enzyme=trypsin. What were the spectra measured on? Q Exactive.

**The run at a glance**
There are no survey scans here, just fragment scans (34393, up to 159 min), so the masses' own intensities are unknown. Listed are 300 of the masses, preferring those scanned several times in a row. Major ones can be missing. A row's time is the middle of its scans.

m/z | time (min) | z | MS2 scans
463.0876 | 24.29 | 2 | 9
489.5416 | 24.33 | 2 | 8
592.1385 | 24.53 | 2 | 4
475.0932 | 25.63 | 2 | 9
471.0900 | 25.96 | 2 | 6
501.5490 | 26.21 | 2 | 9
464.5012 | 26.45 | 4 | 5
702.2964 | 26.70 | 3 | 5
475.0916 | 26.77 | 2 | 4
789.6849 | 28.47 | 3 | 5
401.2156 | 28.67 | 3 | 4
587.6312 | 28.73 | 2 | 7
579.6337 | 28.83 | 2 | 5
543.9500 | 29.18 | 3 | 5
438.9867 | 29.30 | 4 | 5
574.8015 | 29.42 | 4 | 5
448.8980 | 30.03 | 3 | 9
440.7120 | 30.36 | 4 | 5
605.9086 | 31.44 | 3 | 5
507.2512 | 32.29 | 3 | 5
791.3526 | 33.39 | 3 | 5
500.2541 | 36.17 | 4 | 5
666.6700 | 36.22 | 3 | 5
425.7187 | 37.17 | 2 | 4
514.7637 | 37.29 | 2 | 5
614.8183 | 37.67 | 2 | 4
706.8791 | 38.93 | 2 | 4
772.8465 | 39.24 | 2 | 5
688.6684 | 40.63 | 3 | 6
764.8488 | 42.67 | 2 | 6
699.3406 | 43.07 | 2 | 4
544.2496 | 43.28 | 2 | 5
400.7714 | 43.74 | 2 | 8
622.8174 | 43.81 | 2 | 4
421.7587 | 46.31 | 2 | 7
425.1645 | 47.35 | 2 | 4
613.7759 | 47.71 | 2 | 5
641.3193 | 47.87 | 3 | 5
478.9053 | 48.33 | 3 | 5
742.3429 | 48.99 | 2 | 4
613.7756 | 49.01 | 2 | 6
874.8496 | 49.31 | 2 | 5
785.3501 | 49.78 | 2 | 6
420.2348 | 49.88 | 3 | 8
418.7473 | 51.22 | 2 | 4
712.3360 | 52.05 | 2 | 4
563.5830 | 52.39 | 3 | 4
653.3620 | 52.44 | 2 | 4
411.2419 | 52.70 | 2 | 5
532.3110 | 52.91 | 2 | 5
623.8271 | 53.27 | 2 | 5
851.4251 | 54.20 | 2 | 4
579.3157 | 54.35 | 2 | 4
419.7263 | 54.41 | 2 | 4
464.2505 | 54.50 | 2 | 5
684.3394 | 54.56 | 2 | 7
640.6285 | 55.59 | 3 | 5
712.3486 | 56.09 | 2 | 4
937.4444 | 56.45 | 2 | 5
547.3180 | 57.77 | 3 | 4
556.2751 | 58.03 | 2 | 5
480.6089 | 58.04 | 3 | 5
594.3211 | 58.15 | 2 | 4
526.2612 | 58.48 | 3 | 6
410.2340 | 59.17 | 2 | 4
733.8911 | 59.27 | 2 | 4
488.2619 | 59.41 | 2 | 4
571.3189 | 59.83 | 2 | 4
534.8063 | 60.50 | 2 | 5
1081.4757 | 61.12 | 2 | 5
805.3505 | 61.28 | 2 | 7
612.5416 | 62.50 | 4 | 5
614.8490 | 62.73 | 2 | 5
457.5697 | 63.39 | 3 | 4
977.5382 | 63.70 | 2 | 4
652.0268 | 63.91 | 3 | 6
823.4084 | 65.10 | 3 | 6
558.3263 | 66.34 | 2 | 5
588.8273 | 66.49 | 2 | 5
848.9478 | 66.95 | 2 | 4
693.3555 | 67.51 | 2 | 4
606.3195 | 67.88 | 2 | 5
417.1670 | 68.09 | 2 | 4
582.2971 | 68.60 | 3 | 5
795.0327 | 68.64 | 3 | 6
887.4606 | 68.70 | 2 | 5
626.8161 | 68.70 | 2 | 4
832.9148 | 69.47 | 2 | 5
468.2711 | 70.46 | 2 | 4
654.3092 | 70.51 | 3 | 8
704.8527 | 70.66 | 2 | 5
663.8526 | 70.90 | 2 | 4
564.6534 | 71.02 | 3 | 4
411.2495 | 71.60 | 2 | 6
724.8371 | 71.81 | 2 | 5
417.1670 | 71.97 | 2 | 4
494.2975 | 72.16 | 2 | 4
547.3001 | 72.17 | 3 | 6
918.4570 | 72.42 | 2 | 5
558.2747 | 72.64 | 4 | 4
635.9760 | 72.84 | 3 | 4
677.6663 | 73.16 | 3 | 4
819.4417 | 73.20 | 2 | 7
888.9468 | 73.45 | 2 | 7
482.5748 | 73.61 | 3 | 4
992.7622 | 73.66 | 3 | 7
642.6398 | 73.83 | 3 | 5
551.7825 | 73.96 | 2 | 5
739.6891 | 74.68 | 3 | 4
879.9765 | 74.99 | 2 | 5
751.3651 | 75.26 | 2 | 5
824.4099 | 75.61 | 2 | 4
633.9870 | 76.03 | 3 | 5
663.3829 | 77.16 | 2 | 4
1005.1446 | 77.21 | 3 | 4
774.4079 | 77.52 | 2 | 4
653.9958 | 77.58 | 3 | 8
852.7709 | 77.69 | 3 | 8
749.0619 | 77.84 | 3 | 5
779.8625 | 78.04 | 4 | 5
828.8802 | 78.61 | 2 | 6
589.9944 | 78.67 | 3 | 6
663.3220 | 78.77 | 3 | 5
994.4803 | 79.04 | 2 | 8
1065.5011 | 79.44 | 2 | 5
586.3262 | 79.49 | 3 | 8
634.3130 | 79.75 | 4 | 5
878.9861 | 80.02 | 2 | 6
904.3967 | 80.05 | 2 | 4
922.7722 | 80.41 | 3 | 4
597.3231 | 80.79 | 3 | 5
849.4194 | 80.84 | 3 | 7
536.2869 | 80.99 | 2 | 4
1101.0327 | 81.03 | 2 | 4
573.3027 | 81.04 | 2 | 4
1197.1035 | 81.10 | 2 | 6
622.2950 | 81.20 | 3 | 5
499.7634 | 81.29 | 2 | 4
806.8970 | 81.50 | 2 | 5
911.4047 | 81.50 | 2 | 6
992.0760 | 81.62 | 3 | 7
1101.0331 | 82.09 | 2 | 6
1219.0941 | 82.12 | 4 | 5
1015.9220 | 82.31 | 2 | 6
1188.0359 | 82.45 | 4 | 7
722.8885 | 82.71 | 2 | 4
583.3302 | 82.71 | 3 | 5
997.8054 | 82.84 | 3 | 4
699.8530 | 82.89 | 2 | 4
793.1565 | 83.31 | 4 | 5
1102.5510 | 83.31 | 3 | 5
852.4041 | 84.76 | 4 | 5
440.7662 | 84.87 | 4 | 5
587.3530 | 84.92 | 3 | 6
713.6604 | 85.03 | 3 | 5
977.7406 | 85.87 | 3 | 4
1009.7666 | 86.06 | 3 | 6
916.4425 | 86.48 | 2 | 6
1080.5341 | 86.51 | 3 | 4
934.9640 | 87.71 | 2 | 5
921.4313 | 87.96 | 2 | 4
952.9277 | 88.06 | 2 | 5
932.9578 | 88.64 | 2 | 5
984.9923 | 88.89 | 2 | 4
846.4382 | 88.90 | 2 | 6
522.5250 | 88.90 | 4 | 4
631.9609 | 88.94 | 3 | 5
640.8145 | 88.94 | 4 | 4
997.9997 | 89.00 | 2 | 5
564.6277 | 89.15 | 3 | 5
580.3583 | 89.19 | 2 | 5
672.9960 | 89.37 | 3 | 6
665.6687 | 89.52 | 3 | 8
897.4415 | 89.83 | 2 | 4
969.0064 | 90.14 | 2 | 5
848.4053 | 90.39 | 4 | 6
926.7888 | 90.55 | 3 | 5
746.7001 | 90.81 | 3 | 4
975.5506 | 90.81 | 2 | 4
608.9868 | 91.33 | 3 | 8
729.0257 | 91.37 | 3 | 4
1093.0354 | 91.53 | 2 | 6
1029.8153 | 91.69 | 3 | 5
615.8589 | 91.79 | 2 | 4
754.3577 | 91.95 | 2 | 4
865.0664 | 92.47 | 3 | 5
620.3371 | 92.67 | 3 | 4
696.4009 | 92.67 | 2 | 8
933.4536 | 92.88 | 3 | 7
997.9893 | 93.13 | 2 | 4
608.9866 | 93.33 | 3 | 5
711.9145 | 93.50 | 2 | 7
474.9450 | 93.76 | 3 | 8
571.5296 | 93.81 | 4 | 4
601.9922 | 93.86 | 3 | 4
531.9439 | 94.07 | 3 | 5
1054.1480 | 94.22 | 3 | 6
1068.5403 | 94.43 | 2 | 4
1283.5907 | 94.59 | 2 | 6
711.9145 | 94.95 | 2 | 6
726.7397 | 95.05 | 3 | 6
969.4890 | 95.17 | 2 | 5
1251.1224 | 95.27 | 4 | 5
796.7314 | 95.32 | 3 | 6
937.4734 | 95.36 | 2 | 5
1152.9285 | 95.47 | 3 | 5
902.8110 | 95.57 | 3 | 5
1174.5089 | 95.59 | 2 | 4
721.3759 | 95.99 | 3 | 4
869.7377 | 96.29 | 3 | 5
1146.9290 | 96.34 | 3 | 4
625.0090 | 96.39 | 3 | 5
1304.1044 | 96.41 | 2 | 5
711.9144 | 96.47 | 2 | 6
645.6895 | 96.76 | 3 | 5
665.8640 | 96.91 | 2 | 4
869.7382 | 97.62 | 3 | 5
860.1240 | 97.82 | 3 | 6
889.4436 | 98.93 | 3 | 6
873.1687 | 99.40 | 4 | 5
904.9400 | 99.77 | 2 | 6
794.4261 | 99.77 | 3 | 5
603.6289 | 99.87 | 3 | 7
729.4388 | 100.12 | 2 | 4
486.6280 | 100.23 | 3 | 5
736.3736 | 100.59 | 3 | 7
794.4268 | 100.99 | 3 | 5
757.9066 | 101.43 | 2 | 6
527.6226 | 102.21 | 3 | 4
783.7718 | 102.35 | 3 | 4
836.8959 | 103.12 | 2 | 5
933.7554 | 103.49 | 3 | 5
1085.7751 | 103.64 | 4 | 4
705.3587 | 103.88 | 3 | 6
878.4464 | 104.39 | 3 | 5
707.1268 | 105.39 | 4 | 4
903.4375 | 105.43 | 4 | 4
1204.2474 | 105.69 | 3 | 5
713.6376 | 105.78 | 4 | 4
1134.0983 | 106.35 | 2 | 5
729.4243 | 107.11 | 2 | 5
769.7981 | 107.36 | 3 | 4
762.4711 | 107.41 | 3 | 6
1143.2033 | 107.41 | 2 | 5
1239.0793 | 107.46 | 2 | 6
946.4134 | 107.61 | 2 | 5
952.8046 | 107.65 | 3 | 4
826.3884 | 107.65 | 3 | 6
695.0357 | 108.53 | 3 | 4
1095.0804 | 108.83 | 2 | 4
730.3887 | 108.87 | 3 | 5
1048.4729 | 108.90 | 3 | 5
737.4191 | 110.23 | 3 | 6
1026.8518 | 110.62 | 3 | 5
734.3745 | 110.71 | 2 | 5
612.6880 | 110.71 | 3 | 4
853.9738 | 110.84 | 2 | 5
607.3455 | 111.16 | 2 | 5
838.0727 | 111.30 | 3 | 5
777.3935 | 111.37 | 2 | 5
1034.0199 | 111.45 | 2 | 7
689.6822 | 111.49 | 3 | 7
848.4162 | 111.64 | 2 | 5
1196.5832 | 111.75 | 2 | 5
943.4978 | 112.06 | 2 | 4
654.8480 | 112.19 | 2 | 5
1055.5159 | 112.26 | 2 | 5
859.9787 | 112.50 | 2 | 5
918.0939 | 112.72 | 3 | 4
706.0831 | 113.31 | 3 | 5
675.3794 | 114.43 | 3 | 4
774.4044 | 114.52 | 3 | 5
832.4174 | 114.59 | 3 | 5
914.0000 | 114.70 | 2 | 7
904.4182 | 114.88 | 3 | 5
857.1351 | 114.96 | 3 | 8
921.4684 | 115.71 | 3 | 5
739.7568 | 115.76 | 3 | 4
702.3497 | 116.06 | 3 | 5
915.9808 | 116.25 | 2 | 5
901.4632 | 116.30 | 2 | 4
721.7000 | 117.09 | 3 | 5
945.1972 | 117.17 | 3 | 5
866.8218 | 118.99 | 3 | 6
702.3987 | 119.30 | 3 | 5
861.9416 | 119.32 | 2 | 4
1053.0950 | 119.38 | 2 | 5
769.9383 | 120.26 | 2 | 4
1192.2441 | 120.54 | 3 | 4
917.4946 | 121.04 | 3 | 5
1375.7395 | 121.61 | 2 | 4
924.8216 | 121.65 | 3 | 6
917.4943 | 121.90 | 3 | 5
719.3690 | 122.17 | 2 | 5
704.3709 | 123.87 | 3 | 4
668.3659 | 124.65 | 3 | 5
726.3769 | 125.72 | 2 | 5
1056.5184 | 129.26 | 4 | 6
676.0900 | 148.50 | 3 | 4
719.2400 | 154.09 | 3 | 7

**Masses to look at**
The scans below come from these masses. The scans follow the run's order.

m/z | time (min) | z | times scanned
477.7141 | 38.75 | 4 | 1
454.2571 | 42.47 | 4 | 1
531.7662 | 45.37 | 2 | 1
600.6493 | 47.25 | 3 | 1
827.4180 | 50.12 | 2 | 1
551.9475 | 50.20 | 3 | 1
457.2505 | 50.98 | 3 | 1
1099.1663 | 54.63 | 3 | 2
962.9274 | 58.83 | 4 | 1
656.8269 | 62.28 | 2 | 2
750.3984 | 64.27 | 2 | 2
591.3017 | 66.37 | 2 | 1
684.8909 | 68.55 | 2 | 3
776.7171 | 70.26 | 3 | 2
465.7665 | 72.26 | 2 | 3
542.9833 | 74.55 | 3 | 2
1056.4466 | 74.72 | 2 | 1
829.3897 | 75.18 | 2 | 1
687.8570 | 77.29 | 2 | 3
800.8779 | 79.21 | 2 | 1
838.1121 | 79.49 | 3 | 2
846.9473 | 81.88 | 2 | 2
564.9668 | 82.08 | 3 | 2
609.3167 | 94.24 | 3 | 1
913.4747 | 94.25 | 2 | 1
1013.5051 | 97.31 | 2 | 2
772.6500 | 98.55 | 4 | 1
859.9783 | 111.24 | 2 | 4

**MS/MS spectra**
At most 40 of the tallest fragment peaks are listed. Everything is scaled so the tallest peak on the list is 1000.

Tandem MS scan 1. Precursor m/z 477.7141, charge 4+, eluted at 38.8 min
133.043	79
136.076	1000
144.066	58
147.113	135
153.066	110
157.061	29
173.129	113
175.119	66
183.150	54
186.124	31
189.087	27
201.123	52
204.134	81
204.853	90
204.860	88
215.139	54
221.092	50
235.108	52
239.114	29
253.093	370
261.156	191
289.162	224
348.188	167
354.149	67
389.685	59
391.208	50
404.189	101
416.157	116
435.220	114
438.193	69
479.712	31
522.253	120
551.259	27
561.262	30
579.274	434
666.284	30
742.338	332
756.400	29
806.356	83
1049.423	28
Fragment assignments: {"y_1 +K": 147.113, "y_2 +G": 204.134, "y_3 +G": 261.156, "y_4 +S": 348.188, "y_5 +S": 435.220, "y_6 +S": 522.253, "y_7 +G": 579.274, "y_8 +Y": 742.338, "b_2 +DH": 253.093, "b_3 +Y": 416.157, "b_6(2+) +PHG": 354.149, "b_7 +V": 806.356, "y_2-H2O": 186.124, "y_7-H2O": 561.262, "b_9-H2O": 1049.423, "internal TV-CO": 173.129, "internal TV": 201.123, "internal YG": 221.092, "internal PHGV": 391.208, "imm C(cam)": 133.043, "imm Y": 136.076}
Match: DHYPHGVC(cam)TVYGSSSGGK - high, 99%

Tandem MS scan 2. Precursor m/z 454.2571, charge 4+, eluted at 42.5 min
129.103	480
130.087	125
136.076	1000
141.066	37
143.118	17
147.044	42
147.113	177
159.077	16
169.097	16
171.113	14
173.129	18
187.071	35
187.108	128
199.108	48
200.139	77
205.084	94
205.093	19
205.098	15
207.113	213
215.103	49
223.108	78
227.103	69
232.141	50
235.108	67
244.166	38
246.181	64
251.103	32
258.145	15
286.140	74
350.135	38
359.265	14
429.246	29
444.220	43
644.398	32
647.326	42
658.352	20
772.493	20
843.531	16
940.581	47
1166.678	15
Fragment assignments: {"y_1 +K": 147.113, "y_2 +V": 246.181, "y_3 +L": 359.265, "y_6 +GEV": 644.398, "y_7 +K": 772.493, "y_8 +A": 843.531, "y_9 +P": 940.581, "y_11 +PE": 1166.678, "b_2 +YA": 235.108, "b_3 +D": 350.135, "y_1-H2O": 129.103, "y_1-NH3": 130.087, "a_2": 207.113, "internal VA-CO": 143.118, "internal AD-CO": 159.077, "internal PA": 169.097, "internal VA": 171.113, "internal AD": 187.071, "internal DV-CO": 187.108, "internal PE-CO": 199.108, "internal AK": 200.139, "internal DV": 215.103, "internal PE": 227.103, "internal ADV": 286.140, "imm Y": 136.076}
Match: YADVAKPEPAKGEVLVK - high, 99%

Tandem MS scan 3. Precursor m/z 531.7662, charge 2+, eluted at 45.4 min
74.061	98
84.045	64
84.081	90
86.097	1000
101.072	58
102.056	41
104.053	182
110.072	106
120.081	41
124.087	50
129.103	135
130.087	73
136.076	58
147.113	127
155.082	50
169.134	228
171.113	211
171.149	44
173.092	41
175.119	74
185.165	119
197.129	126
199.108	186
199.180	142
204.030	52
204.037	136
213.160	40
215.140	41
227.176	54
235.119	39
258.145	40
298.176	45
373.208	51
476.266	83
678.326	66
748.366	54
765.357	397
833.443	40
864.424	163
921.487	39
Fragment assignments: {"y_1 +R": 175.119, "y_4 +MLG": 476.266, "y_6 +SD": 678.326, "y_7 +S": 765.357, "y_8 +V": 864.424, "b_2 +TP": 199.108, "b_3 +V": 298.176, "a_1": 74.061, "a_2": 171.113, "internal PV-CO": 169.134, "internal PV": 197.129, "imm L/I": 86.097, "imm M": 104.053}
Match: TPVSSDMLGR - high, 99%

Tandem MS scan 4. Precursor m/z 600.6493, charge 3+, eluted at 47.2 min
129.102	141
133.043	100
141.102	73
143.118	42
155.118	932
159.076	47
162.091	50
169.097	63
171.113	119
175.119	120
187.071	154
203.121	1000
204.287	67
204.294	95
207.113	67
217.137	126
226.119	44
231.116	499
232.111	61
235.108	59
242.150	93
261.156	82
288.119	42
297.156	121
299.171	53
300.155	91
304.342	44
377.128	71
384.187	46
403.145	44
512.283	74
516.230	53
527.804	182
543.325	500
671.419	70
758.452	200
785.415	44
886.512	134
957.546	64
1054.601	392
Fragment assignments: {"y_1 +R": 175.119, "y_5": 543.325, "y_6 +K": 671.419, "y_7 +S": 758.452, "y_8 +Q": 886.512, "y_9 +A": 957.546, "y_10 +P": 1054.601, "y_10(2+)": 527.804, "y_15(2+)": 785.415, "b_2 +VM": 231.116, "a_2": 203.121, "internal PA-CO": 141.102, "internal LG-CO": 143.118, "internal GT": 159.076, "internal PA": 169.097, "internal LG": 171.113, "internal GE": 187.071, "internal GET": 288.119, "internal PAQ": 297.156, "internal LGE": 300.155, "internal PAQS": 384.187, "internal GETD": 403.145, "internal PAQSK": 512.283}
Match: VMLGETDPAQSKPGTIR - high, 99%

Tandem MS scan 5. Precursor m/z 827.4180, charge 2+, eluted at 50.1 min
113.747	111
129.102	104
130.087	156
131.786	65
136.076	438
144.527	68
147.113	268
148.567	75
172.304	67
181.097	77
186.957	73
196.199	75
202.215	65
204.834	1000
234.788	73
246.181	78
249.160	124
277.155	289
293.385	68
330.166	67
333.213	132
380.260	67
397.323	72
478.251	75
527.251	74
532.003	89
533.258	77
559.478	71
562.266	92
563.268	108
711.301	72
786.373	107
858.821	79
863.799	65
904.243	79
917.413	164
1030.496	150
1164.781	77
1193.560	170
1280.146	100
Fragment assignments: {"y_1 +K": 147.113, "y_2 +V": 246.181, "y_3 +S": 333.213, "b_7": 786.373, "b_8 +M": 917.413, "b_9 +L": 1030.496, "b_10 +Y": 1193.560, "y_1-H2O": 129.102, "y_1-NH3": 130.087, "internal TVE": 330.166, "imm Y": 136.076}
Match: RTVEGQDMLYQSVK - high, 99%

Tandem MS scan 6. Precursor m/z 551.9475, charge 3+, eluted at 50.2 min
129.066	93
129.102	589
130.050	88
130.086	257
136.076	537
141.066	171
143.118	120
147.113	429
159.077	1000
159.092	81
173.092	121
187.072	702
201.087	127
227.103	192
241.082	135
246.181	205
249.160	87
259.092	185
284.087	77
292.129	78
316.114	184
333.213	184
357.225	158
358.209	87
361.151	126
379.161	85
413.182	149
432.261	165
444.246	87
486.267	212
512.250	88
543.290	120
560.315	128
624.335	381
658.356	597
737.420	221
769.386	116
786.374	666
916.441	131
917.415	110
The same neutral mass as scan 5, in a different charge state and at about the same time. Shared peaks include that scan's b_7, b_8, y_1, y_2 and y_3.
Fragment assignments: {"y_1 +K": 147.113, "y_2 +V": 246.181, "y_3 +S": 333.213, "y_5 +YQ": 624.335, "y_6 +L": 737.420, "b_3 +RTV": 357.225, "b_4 +E": 486.267, "b_5 +G": 543.290, "b_7 +QD": 786.374, "b_8 +M": 917.415, "y_1-H2O": 129.102, "y_1-NH3": 130.086, "y_4-NH3": 444.246, "internal YQS-H2O": 361.151, "internal YQS": 379.161, "imm Y": 136.076}
Match: RTVEGQDMLYQSVK - high, 99%

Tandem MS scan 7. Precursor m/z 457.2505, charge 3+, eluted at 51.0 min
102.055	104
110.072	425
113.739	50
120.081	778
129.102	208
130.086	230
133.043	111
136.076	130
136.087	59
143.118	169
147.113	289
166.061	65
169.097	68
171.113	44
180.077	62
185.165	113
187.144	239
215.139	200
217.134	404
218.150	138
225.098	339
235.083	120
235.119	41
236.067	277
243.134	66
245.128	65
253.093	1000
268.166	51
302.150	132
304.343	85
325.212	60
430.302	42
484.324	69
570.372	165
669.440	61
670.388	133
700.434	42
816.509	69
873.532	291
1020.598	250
Fragment assignments: {"y_1 +K": 147.113, "y_5": 570.372, "y_6 +V": 669.440, "y_7 +F": 816.509, "y_8 +G": 873.532, "y_9 +F": 1020.598, "b_2 +DH": 253.093, "y_1-H2O": 129.102, "y_1-NH3": 130.086, "b_2-H2O": 235.083, "a_2": 225.098, "internal VA-CO": 143.118, "internal VA": 171.113, "internal PF-CO": 217.134, "internal HP": 235.119, "internal PF": 245.128, "internal PFG": 302.150, "imm H": 110.072, "imm F": 120.081}
Match: DHPFGFVARPVK - high, 99%

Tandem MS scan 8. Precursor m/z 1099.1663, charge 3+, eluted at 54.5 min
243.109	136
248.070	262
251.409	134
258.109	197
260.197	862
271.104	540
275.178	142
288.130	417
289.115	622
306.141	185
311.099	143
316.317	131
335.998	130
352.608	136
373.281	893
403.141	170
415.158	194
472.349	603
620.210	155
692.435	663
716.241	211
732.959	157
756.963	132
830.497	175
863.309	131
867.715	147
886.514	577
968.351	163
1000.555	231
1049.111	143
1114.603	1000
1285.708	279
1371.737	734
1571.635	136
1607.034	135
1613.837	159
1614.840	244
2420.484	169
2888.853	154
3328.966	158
Fragment assignments: {"y_2 +IK": 260.197, "y_3 +I": 373.281, "y_4 +V": 472.349, "y_6 +GY": 692.435, "y_8 +GH": 886.514, "y_9 +N": 1000.555, "y_10 +N": 1114.603, "y_13 +SGI": 1371.737, "y_15 +NQ": 1613.837, "b_3 +SNS": 289.115, "b_7": 620.210, "b_11": 968.351, "b_3-H2O": 271.104, "b_9-H2O": 716.241, "internal NQ": 243.109, "internal SC(cam)": 248.070, "internal QE": 258.109, "y_15 isotope": 1614.840}
Match: SNSC(cam)GGGGGSFNGGQEQTNQSGINNGHGYVIIK - fairly high, 90%

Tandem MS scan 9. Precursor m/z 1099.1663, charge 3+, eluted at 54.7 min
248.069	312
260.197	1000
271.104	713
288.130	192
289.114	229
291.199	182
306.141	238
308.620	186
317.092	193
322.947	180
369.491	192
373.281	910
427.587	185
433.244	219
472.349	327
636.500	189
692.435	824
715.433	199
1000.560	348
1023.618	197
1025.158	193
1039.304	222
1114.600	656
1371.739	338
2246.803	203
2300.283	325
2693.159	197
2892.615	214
Same precursor as scan 8 and at about the same time. The peaks in common include that scan's b_3, y_2, y_3, y_4, y_6, y_9, y_10 and y_13.
Fragment assignments: {"y_2 +IK": 260.197, "y_3 +I": 373.281, "y_4 +V": 472.349, "y_6 +GY": 692.435, "y_9 +NGH": 1000.560, "y_10 +N": 1114.600, "y_13 +SGI": 1371.739, "b_3 +SNS": 289.114, "b_3-H2O": 271.104, "internal SC(cam)": 248.069, "internal GYVI": 433.244}
Match: SNSC(cam)GGGGGSFNGGQEQTNQSGINNGHGYVIIK - fairly high, 90%

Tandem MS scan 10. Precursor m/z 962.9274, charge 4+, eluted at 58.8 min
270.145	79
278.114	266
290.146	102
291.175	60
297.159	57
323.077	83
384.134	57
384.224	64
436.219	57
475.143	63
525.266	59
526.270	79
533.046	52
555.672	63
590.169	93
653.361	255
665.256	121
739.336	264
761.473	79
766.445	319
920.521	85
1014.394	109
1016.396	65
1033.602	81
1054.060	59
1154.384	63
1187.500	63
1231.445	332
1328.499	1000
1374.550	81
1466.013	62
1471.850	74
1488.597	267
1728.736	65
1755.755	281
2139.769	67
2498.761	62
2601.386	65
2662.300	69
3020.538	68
Fragment assignments: {"y_2 +DR": 290.146, "y_6": 739.336, "y_8 +C(cam)D": 1014.394, "y_10 +GC(cam)": 1231.445, "y_11 +P": 1328.499, "b_2 +YN": 278.114, "b_11": 1374.550, "b_12 +N": 1488.597, "b_15 +PAV": 1755.755, "internal PTA": 270.145, "internal KPAS": 384.224, "internal PGC(cam)C(cam)": 475.143, "internal PASPTA": 525.266, "internal PGC(cam)C(cam)D": 590.169}
Match: YNPVTHLC(cam)C(cam)NDNPAVKPASPTAIPGC(cam)C(cam)DQSAYDR - fairly high, 90%

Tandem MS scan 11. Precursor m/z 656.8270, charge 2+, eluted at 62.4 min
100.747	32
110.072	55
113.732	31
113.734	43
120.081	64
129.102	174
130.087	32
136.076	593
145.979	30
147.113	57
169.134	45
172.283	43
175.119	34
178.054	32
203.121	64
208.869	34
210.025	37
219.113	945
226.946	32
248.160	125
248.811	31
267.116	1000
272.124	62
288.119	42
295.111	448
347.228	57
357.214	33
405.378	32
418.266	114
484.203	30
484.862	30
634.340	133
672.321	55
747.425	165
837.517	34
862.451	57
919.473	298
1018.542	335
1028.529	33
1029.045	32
Fragment assignments: {"y_1 +K": 147.113, "y_2 +T": 248.160, "y_3 +V": 347.228, "y_4 +A": 418.266, "y_6 +SE": 634.340, "y_7 +I": 747.425, "y_8 +D": 862.451, "y_9 +G": 919.473, "y_10 +V": 1018.542, "b_2 +YM": 295.111, "y_1-H2O": 129.102, "y_1-NH3": 130.087, "a_2": 267.116, "internal VGD": 272.124, "internal SEA": 288.119, "imm Y": 136.076}
Match: YMVGDISEAVTK - high, 99%

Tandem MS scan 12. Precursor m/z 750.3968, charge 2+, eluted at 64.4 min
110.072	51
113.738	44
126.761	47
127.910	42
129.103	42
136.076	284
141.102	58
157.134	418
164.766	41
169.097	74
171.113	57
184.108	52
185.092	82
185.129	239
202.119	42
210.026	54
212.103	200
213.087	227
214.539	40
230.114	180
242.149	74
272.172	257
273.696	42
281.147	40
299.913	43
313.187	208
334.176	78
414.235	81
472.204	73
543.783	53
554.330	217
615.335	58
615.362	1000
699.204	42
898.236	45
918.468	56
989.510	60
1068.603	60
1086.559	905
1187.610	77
Fragment assignments: {"y_2 +PR": 272.172, "y_5 +PFV": 615.362, "y_8 +STD": 918.468, "y_9 +A": 989.510, "y_10 +P": 1086.559, "y_10(2+)": 543.783, "y_11 +T": 1187.610, "b_2 +AL": 185.129, "b_3 +Q": 313.187, "b_4 +T": 414.235, "a_2": 157.134, "internal PA-CO": 141.102, "internal PA": 169.097, "internal DP-CO": 185.092, "internal QT-CO": 202.119, "internal QT-H2O": 212.103, "internal DP": 213.087, "internal QT": 230.114, "internal LQ": 242.149, "internal PASTD": 472.204}
Match: ALQTPASTDPFVPR - high, 99%

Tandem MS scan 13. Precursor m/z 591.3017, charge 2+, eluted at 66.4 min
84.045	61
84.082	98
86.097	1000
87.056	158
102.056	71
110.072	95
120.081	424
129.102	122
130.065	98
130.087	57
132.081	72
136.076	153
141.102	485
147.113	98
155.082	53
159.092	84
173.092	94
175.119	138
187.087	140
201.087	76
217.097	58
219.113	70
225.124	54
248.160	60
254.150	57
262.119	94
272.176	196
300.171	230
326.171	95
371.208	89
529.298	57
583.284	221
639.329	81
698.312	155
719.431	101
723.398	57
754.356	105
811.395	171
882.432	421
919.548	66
Fragment assignments: {"y_1 +R": 175.119, "y_5": 583.284, "y_6 +D": 698.312, "y_7 +I": 811.395, "y_8 +A": 882.432, "b_2 +LW": 300.171, "b_3 +A": 371.208, "a_2": 272.176, "imm L/I": 86.097, "imm Y": 136.076, "imm W": 159.092}
Match: LWAIDGSTYR - high, 99%

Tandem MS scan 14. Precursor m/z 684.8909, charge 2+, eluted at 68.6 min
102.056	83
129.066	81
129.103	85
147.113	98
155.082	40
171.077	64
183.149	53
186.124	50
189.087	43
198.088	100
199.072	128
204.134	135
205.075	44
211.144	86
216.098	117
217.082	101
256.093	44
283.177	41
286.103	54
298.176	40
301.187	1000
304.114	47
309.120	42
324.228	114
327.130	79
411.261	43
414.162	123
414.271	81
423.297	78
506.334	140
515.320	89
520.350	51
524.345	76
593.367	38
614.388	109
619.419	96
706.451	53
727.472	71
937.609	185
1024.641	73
Fragment assignments: {"y_1 +K": 147.113, "y_2 +G": 204.134, "y_3 +P": 301.187, "y_4 +I": 414.271, "y_5 +T": 515.320, "y_6 +V": 614.388, "y_7 +L": 727.472, "y_9 +PL": 937.609, "y_10 +S": 1024.641, "b_2 +AG": 129.066, "b_3 +S": 216.098, "y_1-H2O": 129.103, "y_2-H2O": 186.124, "y_3-H2O": 283.177, "b_3-H2O": 198.088, "b_4-H2O": 327.130, "b_5-H2O": 414.162, "internal PG": 155.082, "internal PL-CO": 183.149, "internal SE-CO": 189.087, "internal SE-H2O": 199.072, "internal PL": 211.144, "internal SE": 217.082, "internal SES-H2O": 286.103, "internal SPL": 298.176, "internal SES": 304.114, "internal PLL": 324.228, "internal SPLL": 411.261, "internal PLLV": 423.297, "internal PLLVT": 524.345, "imm E": 102.056}
Match: AGSESPLLVTIPGK - high, 99%

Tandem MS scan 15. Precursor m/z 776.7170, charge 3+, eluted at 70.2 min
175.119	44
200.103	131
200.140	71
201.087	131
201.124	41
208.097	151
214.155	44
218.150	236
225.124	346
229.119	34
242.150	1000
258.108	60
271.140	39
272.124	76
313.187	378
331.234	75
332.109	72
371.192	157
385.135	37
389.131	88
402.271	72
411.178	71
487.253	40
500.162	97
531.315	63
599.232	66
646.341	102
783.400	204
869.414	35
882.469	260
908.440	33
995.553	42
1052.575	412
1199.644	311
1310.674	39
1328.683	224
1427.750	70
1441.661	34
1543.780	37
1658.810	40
Fragment assignments: {"y_2 +AK": 218.150, "y_3 +L": 331.234, "y_4 +A": 402.271, "y_5 +E": 531.315, "y_6 +D": 646.341, "y_7 +H": 783.400, "y_8 +V": 882.469, "y_9 +I": 995.553, "y_10 +G": 1052.575, "y_11 +F": 1199.644, "y_12 +E": 1328.683, "y_13 +V": 1427.750, "y_17(2+)": 908.440, "b_2 +IQ": 242.150, "b_3 +A": 313.187, "y_2-H2O": 200.140, "y_2-NH3": 201.124, "y_12-H2O": 1310.674, "b_2-NH3": 225.124, "a_2": 214.155, "internal QA": 200.103, "internal AE": 201.087, "internal VE": 229.119, "internal AEG": 258.108, "internal QAA": 271.140, "internal AAE": 272.124, "internal TDD": 332.109, "internal GTDD": 389.131}
Match: IQAAEGTDDVEFGIVHDEALAK - high, 99%

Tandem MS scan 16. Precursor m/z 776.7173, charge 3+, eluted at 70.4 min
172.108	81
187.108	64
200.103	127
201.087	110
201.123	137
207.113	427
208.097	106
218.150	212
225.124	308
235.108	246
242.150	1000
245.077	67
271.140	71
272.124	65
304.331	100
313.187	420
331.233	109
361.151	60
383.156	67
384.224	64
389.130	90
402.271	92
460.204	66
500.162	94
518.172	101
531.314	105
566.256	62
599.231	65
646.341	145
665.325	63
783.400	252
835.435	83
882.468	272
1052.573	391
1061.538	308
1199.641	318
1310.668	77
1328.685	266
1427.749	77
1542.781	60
Same precursor as scan 15 and at about the same time. Recurring here: that scan's y_5, y_6, y_7, y_8, y_10, y_11, y_12 and y_13.
Fragment assignments: {"y_2 +AK": 218.150, "y_3 +L": 331.233, "y_4 +A": 402.271, "y_5 +E": 531.314, "y_6 +D": 646.341, "y_7 +H": 783.400, "y_8 +V": 882.468, "y_10 +GI": 1052.573, "y_11 +F": 1199.641, "y_12 +E": 1328.685, "y_13 +V": 1427.749, "y_14 +D": 1542.781, "b_2 +IQ": 242.150, "b_3 +A": 313.187, "b_4 +A": 384.224, "y_2-NH3": 201.123, "y_12-H2O": 1310.668, "b_2-NH3": 225.124, "internal QA-CO": 172.108, "internal QA": 200.103, "internal AE": 201.087, "internal DE": 245.077, "internal QAA": 271.140, "internal AAE": 272.124, "internal GTDD": 389.130}
Match: IQAAEGTDDVEFGIVHDEALAK - high, 99%

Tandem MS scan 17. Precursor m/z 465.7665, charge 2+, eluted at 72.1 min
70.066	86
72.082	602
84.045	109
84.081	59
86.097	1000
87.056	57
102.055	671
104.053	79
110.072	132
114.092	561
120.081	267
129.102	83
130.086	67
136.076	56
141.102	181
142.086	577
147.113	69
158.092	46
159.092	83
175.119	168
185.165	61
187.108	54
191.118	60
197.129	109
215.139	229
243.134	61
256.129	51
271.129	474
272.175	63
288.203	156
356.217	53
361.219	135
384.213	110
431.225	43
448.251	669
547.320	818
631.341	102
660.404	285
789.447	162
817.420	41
Fragment assignments: no assignments
Match: not identified

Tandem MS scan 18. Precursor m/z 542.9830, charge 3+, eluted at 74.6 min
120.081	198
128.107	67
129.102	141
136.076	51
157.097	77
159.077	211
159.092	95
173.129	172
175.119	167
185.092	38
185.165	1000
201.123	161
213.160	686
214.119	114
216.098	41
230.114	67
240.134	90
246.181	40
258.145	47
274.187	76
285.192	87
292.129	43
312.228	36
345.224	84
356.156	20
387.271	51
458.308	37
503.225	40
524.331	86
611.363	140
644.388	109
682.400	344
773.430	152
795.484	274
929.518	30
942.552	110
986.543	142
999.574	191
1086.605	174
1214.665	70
Fragment assignments: {"y_1 +R": 175.119, "y_2 +V": 274.187, "y_3 +I": 387.271, "y_4 +H": 524.331, "y_5 +S": 611.363, "y_6 +A": 682.400, "y_7 +L": 795.484, "y_8 +F": 942.552, "y_9 +G": 999.574, "y_10 +S": 1086.605, "y_12 +GA": 1214.665, "b_2 +VL": 213.160, "b_3 +V": 312.228, "a_2": 185.165, "internal TG": 159.077, "internal VT-CO": 173.129, "internal VT": 201.123, "internal GAS": 216.098, "internal TGA": 230.114, "internal VTG-H2O": 240.134, "internal VTG": 258.145, "internal SGF": 292.129, "imm F": 120.081}
Match: VLVTGASGFLASHIVR - high, 99%

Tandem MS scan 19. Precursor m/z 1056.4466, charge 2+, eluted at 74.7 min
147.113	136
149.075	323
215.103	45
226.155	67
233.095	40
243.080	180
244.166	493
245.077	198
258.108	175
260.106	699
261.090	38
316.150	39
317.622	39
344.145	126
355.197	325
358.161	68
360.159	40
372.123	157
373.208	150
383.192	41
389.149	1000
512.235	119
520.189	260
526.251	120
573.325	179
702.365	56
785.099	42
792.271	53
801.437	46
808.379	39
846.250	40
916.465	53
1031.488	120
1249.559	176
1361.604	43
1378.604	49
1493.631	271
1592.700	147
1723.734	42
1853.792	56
Fragment assignments: {"y_1 +K": 147.113, "y_2 +P": 244.166, "y_3 +E": 373.208, "y_5 +SI": 573.325, "y_6 +E": 702.365, "y_7 +V": 801.437, "y_8 +D": 916.465, "y_9 +D": 1031.488, "y_11 +SM": 1249.559, "y_12 +E": 1378.604, "y_13 +D": 1493.631, "y_14 +V": 1592.700, "y_15 +M": 1723.734, "b_2 +MQ": 260.106, "b_3 +E": 389.149, "b_4 +M": 520.189, "y_2-H2O": 226.155, "y_3-H2O": 355.197, "b_2-NH3": 243.080, "b_3-NH3": 372.123, "internal VD": 215.103, "internal EM-CO": 233.095, "internal DE": 245.077, "internal QE": 258.108, "internal EM": 261.090, "internal VES": 316.150, "internal VDE": 344.145, "internal EMV": 360.159}
Match: MQEMVDESMDDVESIEPK - high, 99%

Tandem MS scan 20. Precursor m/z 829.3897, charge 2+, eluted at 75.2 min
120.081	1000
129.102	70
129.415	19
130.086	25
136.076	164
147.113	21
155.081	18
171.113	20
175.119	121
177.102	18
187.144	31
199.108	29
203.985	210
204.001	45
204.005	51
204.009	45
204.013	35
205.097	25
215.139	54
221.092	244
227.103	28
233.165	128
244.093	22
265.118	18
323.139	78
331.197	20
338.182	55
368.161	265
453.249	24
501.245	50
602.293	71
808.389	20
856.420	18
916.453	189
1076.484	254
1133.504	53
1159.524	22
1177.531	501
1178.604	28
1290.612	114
Fragment assignments: {"y_1 +R": 175.119, "y_2 +Y": 338.182, "y_3 +Y": 501.245, "y_4 +T": 602.293, "y_8": 916.453, "y_9 +C(cam)": 1076.484, "y_10 +T": 1177.531, "y_11 +I": 1290.612, "b_2 +YG": 221.092, "b_3 +F": 368.161, "y_10-H2O": 1159.524, "internal GL": 171.113, "internal GF-CO": 177.102, "internal IT-CO": 187.144, "internal GF": 205.097, "internal IT": 215.139, "internal TY": 265.118, "imm F": 120.081, "imm Y": 136.076}
Match: YGFITC(cam)SGGLTYYR - high, 99%

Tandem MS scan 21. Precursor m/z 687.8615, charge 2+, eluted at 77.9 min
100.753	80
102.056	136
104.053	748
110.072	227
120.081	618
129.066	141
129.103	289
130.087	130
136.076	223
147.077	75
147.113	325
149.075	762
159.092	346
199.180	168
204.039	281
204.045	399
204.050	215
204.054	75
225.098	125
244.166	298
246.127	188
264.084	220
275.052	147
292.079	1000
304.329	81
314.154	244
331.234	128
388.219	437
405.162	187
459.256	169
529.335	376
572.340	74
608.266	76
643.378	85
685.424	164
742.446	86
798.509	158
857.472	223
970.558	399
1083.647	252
Fragment assignments: {"y_1 +K": 147.113, "y_3 +AL": 331.234, "y_5 +PT": 529.335, "y_6 +N": 643.378, "y_7 +V": 742.446, "y_8 +D": 857.472, "y_9 +L": 970.558, "y_10 +I": 1083.647, "b_2 +MC(cam)": 292.079, "b_3 +I": 405.162, "y_1-H2O": 129.103, "y_1-NH3": 130.087, "a_2": 264.084, "imm M": 104.053}
Match: MC(cam)ILDVNPTALK - high, 99%

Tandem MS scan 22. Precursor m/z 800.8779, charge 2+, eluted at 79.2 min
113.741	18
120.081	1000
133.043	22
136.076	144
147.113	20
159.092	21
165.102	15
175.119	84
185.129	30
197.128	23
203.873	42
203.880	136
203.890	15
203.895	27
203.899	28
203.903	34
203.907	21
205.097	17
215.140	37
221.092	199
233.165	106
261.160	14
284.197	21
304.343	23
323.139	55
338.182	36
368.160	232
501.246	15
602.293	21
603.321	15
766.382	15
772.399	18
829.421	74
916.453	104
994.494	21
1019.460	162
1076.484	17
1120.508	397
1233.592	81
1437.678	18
Against scan 20, this peptide measures about 57.02 Da lighter. The peaks in common include that scan's b_2, b_3, y_1, y_2, y_3, y_4 and y_8. Moved by the same mass: scan 20's y_9 to 1019.460, y_10 to 1120.508, y_11 to 1233.592.
Fragment assignments: {"y_1 +R": 175.119, "y_2 +Y": 338.182, "y_3 +Y": 501.246, "y_4 +T": 602.293, "y_6 +GL": 772.399, "y_7 +G": 829.421, "y_8 +S": 916.453, "y_9 +C": 1019.460, "y_10 +T": 1120.508, "y_11 +I": 1233.592, "y_13 +GF": 1437.678, "b_2 +YG": 221.092, "b_3 +F": 368.160, "internal IT-H2O": 197.128, "internal GF": 205.097, "internal IT": 215.140, "internal FI-CO": 233.165, "internal FI": 261.160, "imm F": 120.081, "imm Y": 136.076}
Match: YGFITCSGGLTYYR - high, 99%

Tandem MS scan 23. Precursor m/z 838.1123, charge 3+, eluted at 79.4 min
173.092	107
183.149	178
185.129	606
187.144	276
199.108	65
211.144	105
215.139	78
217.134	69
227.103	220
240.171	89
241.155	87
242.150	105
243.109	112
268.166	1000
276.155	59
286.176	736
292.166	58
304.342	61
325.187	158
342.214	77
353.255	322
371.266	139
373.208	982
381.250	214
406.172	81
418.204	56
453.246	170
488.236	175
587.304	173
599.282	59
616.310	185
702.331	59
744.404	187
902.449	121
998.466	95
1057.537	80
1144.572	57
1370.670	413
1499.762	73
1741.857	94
Fragment assignments: no assignments
Match: unidentified

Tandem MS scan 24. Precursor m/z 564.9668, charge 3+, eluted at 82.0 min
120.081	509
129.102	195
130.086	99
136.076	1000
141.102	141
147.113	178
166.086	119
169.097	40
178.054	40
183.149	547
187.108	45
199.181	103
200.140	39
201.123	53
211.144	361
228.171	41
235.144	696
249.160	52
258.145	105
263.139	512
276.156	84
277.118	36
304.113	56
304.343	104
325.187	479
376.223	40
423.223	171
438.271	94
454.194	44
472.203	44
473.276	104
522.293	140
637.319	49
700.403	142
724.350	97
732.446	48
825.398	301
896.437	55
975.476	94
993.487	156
Fragment assignments: {"y_1 +K": 147.113, "y_2 +E": 276.156, "y_3 +F": 423.223, "y_4 +V": 522.293, "y_5 +D": 637.319, "y_6 +S": 724.350, "y_7 +T": 825.398, "y_8 +A": 896.437, "y_9 +P": 993.487, "b_2 +VY": 263.139, "b_3 +L": 376.223, "b_4 +P": 473.276, "b_6 +IN": 700.403, "y_1-H2O": 129.102, "y_1-NH3": 130.086, "y_2-H2O": 258.145, "y_9-H2O": 975.476, "a_2": 235.144, "internal PA-CO": 141.102, "internal PA": 169.097, "internal LP-CO": 183.149, "internal LP": 211.144, "internal FE": 277.118, "internal TSD": 304.113, "internal PIN": 325.187, "internal LPIN": 438.271, "internal PATSD": 472.203, "imm F": 120.081, "imm Y": 136.076}
Match: VYLPINPATSDVFEK - high, 99%

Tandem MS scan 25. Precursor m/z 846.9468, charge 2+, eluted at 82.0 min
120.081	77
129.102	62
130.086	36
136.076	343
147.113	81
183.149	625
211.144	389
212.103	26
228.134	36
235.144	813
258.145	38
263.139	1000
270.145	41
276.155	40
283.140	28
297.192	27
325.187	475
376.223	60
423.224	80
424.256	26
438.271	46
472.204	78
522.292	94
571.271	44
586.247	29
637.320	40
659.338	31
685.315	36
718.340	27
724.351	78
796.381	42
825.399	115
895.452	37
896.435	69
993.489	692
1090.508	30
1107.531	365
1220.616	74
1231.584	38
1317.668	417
The same neutral mass as scan 24, in a different charge state and at about the same time. Shared peaks include scan 24's y_2, y_3, y_4, y_5, y_6, y_7, y_8 and y_9.
Fragment assignments: {"y_1 +K": 147.113, "y_2 +E": 276.155, "y_3 +F": 423.224, "y_4 +V": 522.292, "y_5 +D": 637.320, "y_6 +S": 724.351, "y_7 +T": 825.399, "y_8 +A": 896.435, "y_9 +P": 993.489, "y_10 +N": 1107.531, "y_11 +I": 1220.616, "y_12 +P": 1317.668, "y_12(2+)": 659.338, "b_2 +VY": 263.139, "b_3 +L": 376.223, "y_1-H2O": 129.102, "y_1-NH3": 130.086, "y_2-H2O": 258.145, "y_10-NH3": 1090.508, "a_2": 235.144, "internal LP-CO": 183.149, "internal LP": 211.144, "internal NP": 212.103, "internal IN": 228.134, "internal PAT": 270.145, "internal NPA": 283.140, "internal PIN": 325.187, "internal LPIN": 438.271, "internal PATSD": 472.204, "internal PATSDV": 571.271, "imm F": 120.081, "imm Y": 136.076}
Match: VYLPINPATSDVFEK - high, 99%

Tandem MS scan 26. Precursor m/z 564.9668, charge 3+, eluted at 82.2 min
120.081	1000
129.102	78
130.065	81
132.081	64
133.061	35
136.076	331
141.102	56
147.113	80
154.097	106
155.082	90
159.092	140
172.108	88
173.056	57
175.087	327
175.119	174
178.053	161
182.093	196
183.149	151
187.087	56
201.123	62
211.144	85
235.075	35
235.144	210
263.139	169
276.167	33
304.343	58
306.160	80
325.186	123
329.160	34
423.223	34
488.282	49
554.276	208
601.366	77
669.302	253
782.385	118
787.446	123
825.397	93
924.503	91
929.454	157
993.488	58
The same precursor as scan 24 and at about the same time. The peaks in common include that scan's b_2, y_1, y_3, y_7 and y_9.
Fragment assignments: {"y_1 +K": 147.113, "y_3 +FE": 423.223, "y_7": 825.397, "y_9 +PA": 993.488, "b_2 +VY": 263.139, "y_1-H2O": 129.102, "a_2": 235.144, "internal LP-CO": 183.149, "internal LP": 211.144, "internal PIN": 325.186, "imm F": 120.081, "imm Y": 136.076}
Match: VYLPINPATSDVFEK - fairly high, 90%

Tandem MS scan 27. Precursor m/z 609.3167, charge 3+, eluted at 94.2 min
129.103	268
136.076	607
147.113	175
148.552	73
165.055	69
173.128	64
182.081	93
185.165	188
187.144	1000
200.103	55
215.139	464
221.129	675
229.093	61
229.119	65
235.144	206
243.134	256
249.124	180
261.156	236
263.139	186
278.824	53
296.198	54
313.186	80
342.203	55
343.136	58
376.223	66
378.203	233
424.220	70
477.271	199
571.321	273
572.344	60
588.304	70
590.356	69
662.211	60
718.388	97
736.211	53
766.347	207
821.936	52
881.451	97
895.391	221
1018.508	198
Fragment assignments: {"y_1 +K": 147.113, "y_2 +N": 261.156, "y_3 +Y": 424.220, "y_6 +NNN": 766.347, "y_7 +E": 895.391, "b_2 +TL": 215.139, "b_3 +Y": 378.203, "b_4 +V": 477.271, "b_5 +I": 590.356, "y_1-H2O": 129.103, "b_5-H2O": 572.344, "a_2": 187.144, "internal NN": 229.093, "internal EV": 229.119, "internal YV-CO": 235.144, "internal IE": 243.134, "internal YV": 263.139, "internal VIE": 342.203, "internal NNN": 343.136, "internal LYV": 376.223, "imm Y": 136.076}
Match: TLYVIEVLENNNYNK - high, 99%

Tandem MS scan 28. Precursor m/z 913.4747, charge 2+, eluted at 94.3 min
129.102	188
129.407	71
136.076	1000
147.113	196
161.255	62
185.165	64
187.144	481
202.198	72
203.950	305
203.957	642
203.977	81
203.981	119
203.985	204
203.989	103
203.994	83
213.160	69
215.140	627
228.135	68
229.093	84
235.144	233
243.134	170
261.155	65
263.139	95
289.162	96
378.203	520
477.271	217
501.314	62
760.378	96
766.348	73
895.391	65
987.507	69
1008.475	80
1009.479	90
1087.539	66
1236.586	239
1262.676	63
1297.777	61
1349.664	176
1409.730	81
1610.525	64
The same neutral mass as scan 27, in a different charge state and at about the same time. The peaks in common include that scan's b_2, b_3, b_4, y_1, y_2, y_6 and y_7.
Fragment assignments: {"y_1 +K": 147.113, "y_2 +N": 261.155, "y_6": 766.348, "y_7 +E": 895.391, "y_8 +L": 1008.475, "y_10 +EV": 1236.586, "y_11 +I": 1349.664, "b_2 +TL": 215.140, "b_3 +Y": 378.203, "b_4 +V": 477.271, "y_1-H2O": 129.102, "a_2": 187.144, "internal VI-CO": 185.165, "internal VI": 213.160, "internal NN": 229.093, "internal YV-CO": 235.144, "internal IE": 243.134, "internal YV": 263.139, "imm Y": 136.076, "y_8 isotope": 1009.479}
Match: TLYVIEVLENNNYNK - high, 99%

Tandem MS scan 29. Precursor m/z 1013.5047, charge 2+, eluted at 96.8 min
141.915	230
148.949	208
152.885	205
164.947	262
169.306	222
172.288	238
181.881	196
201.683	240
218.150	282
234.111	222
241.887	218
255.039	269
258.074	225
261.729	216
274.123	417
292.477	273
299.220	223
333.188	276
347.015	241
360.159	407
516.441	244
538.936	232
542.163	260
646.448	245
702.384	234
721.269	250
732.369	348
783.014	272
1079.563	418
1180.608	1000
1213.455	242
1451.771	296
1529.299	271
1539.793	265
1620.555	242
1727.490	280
Fragment assignments: {"y_3 +GTR": 333.188, "y_9": 1079.563, "y_10 +T": 1180.608, "y_13 +SAI": 1451.771, "b_2 +LC(cam)": 274.123}
Match: LC(cam)VDSSAITGLVQWYGTR - fairly high, 85%

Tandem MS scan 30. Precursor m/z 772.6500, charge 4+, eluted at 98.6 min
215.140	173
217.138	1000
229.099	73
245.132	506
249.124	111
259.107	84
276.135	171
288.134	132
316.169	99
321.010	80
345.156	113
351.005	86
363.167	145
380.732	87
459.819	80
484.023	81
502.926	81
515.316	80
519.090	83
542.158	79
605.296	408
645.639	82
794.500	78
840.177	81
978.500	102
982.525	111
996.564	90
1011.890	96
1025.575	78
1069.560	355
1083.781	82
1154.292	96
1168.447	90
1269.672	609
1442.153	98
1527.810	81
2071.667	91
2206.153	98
Fragment assignments: {"y_5": 605.296, "y_8 +PYI": 978.500, "b_2 +LM": 245.132, "b_3 +A": 316.169, "a_2": 217.138, "internal YQA": 363.167}
Match: LMASFTPFLTEHTYQALRPYIPETMK with an M+2 precursor - low, 60%

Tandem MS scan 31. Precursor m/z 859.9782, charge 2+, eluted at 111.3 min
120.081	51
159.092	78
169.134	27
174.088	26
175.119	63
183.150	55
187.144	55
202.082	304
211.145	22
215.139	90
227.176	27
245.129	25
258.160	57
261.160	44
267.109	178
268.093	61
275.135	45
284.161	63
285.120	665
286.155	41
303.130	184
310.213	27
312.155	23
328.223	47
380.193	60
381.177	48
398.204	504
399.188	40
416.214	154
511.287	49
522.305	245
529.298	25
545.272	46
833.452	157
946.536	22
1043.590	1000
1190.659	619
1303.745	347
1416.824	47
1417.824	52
Fragment assignments: {"y_1 +R": 175.119, "y_4 +FLS": 522.305, "y_7 +PVD": 833.452, "y_8 +L": 946.536, "y_9 +P": 1043.590, "y_10 +F": 1190.659, "y_11 +I": 1303.745, "y_12 +I": 1416.824, "b_2 +NS": 202.082, "b_3 +T": 303.130, "b_4 +I": 416.214, "b_5 +I": 529.298, "b_3-H2O": 285.120, "b_4-H2O": 398.204, "b_4-NH3": 399.188, "b_5-H2O": 511.287, "a_2": 174.088, "a_3": 275.135, "internal PL-CO": 183.150, "internal TI-CO": 187.144, "internal PL": 211.145, "internal TI": 215.139, "internal II": 227.176, "internal FP": 245.129, "internal IF": 261.160, "internal LPV": 310.213, "internal PVD": 312.155, "internal TII": 328.223, "imm F": 120.081, "y_12 isotope": 1417.824}
Match: NSTIIFPLPVDFLSR - high, 99%

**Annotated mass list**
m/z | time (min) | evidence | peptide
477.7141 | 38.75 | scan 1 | DHYPHGVC(cam)TVYGSSSGGK
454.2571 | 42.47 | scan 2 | YADVAKPEPAKGEVLVK
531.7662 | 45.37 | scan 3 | TPVSSDMLGR
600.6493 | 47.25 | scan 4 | VMLGETDPAQSKPGTIR
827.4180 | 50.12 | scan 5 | RTVEGQDMLYQSVK
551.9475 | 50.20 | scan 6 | RTVEGQDMLYQSVK
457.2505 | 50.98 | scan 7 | DHPFGFVARPVK
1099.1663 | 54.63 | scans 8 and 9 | SNSC(cam)GGGGGSFNGGQEQTNQSGINNGHGYVIIK
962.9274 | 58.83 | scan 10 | YNPVTHLC(cam)C(cam)NDNPAVKPASPTAIPGC(cam)C(cam)DQSAYDR
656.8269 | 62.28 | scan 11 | YMVGDISEAVTK
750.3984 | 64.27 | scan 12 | ALQTPASTDPFVPR
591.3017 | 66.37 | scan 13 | LWAIDGSTYR
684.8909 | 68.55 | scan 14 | AGSESPLLVTIPGK
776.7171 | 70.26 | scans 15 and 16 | IQAAEGTDDVEFGIVHDEALAK
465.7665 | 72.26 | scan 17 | no label
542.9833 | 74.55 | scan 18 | VLVTGASGFLASHIVR
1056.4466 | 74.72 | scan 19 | MQEMVDESMDDVESIEPK
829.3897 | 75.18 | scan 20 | YGFITC(cam)SGGLTYYR
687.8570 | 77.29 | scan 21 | MC(cam)ILDVNPTALK
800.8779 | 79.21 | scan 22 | YGFITCSGGLTYYR
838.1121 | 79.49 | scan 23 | no label
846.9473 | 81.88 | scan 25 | VYLPINPATSDVFEK
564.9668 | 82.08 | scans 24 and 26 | VYLPINPATSDVFEK
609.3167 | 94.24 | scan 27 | TLYVIEVLENNNYNK
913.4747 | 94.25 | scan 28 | TLYVIEVLENNNYNK
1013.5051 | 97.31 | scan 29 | LC(cam)VDSSAITGLVQWYGTR
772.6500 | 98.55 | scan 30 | LMASFTPFLTEHTYQALRPYIPETMK with an M+2 precursor (uncertain)
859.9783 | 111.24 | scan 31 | NSTIIFPLPVDFLSR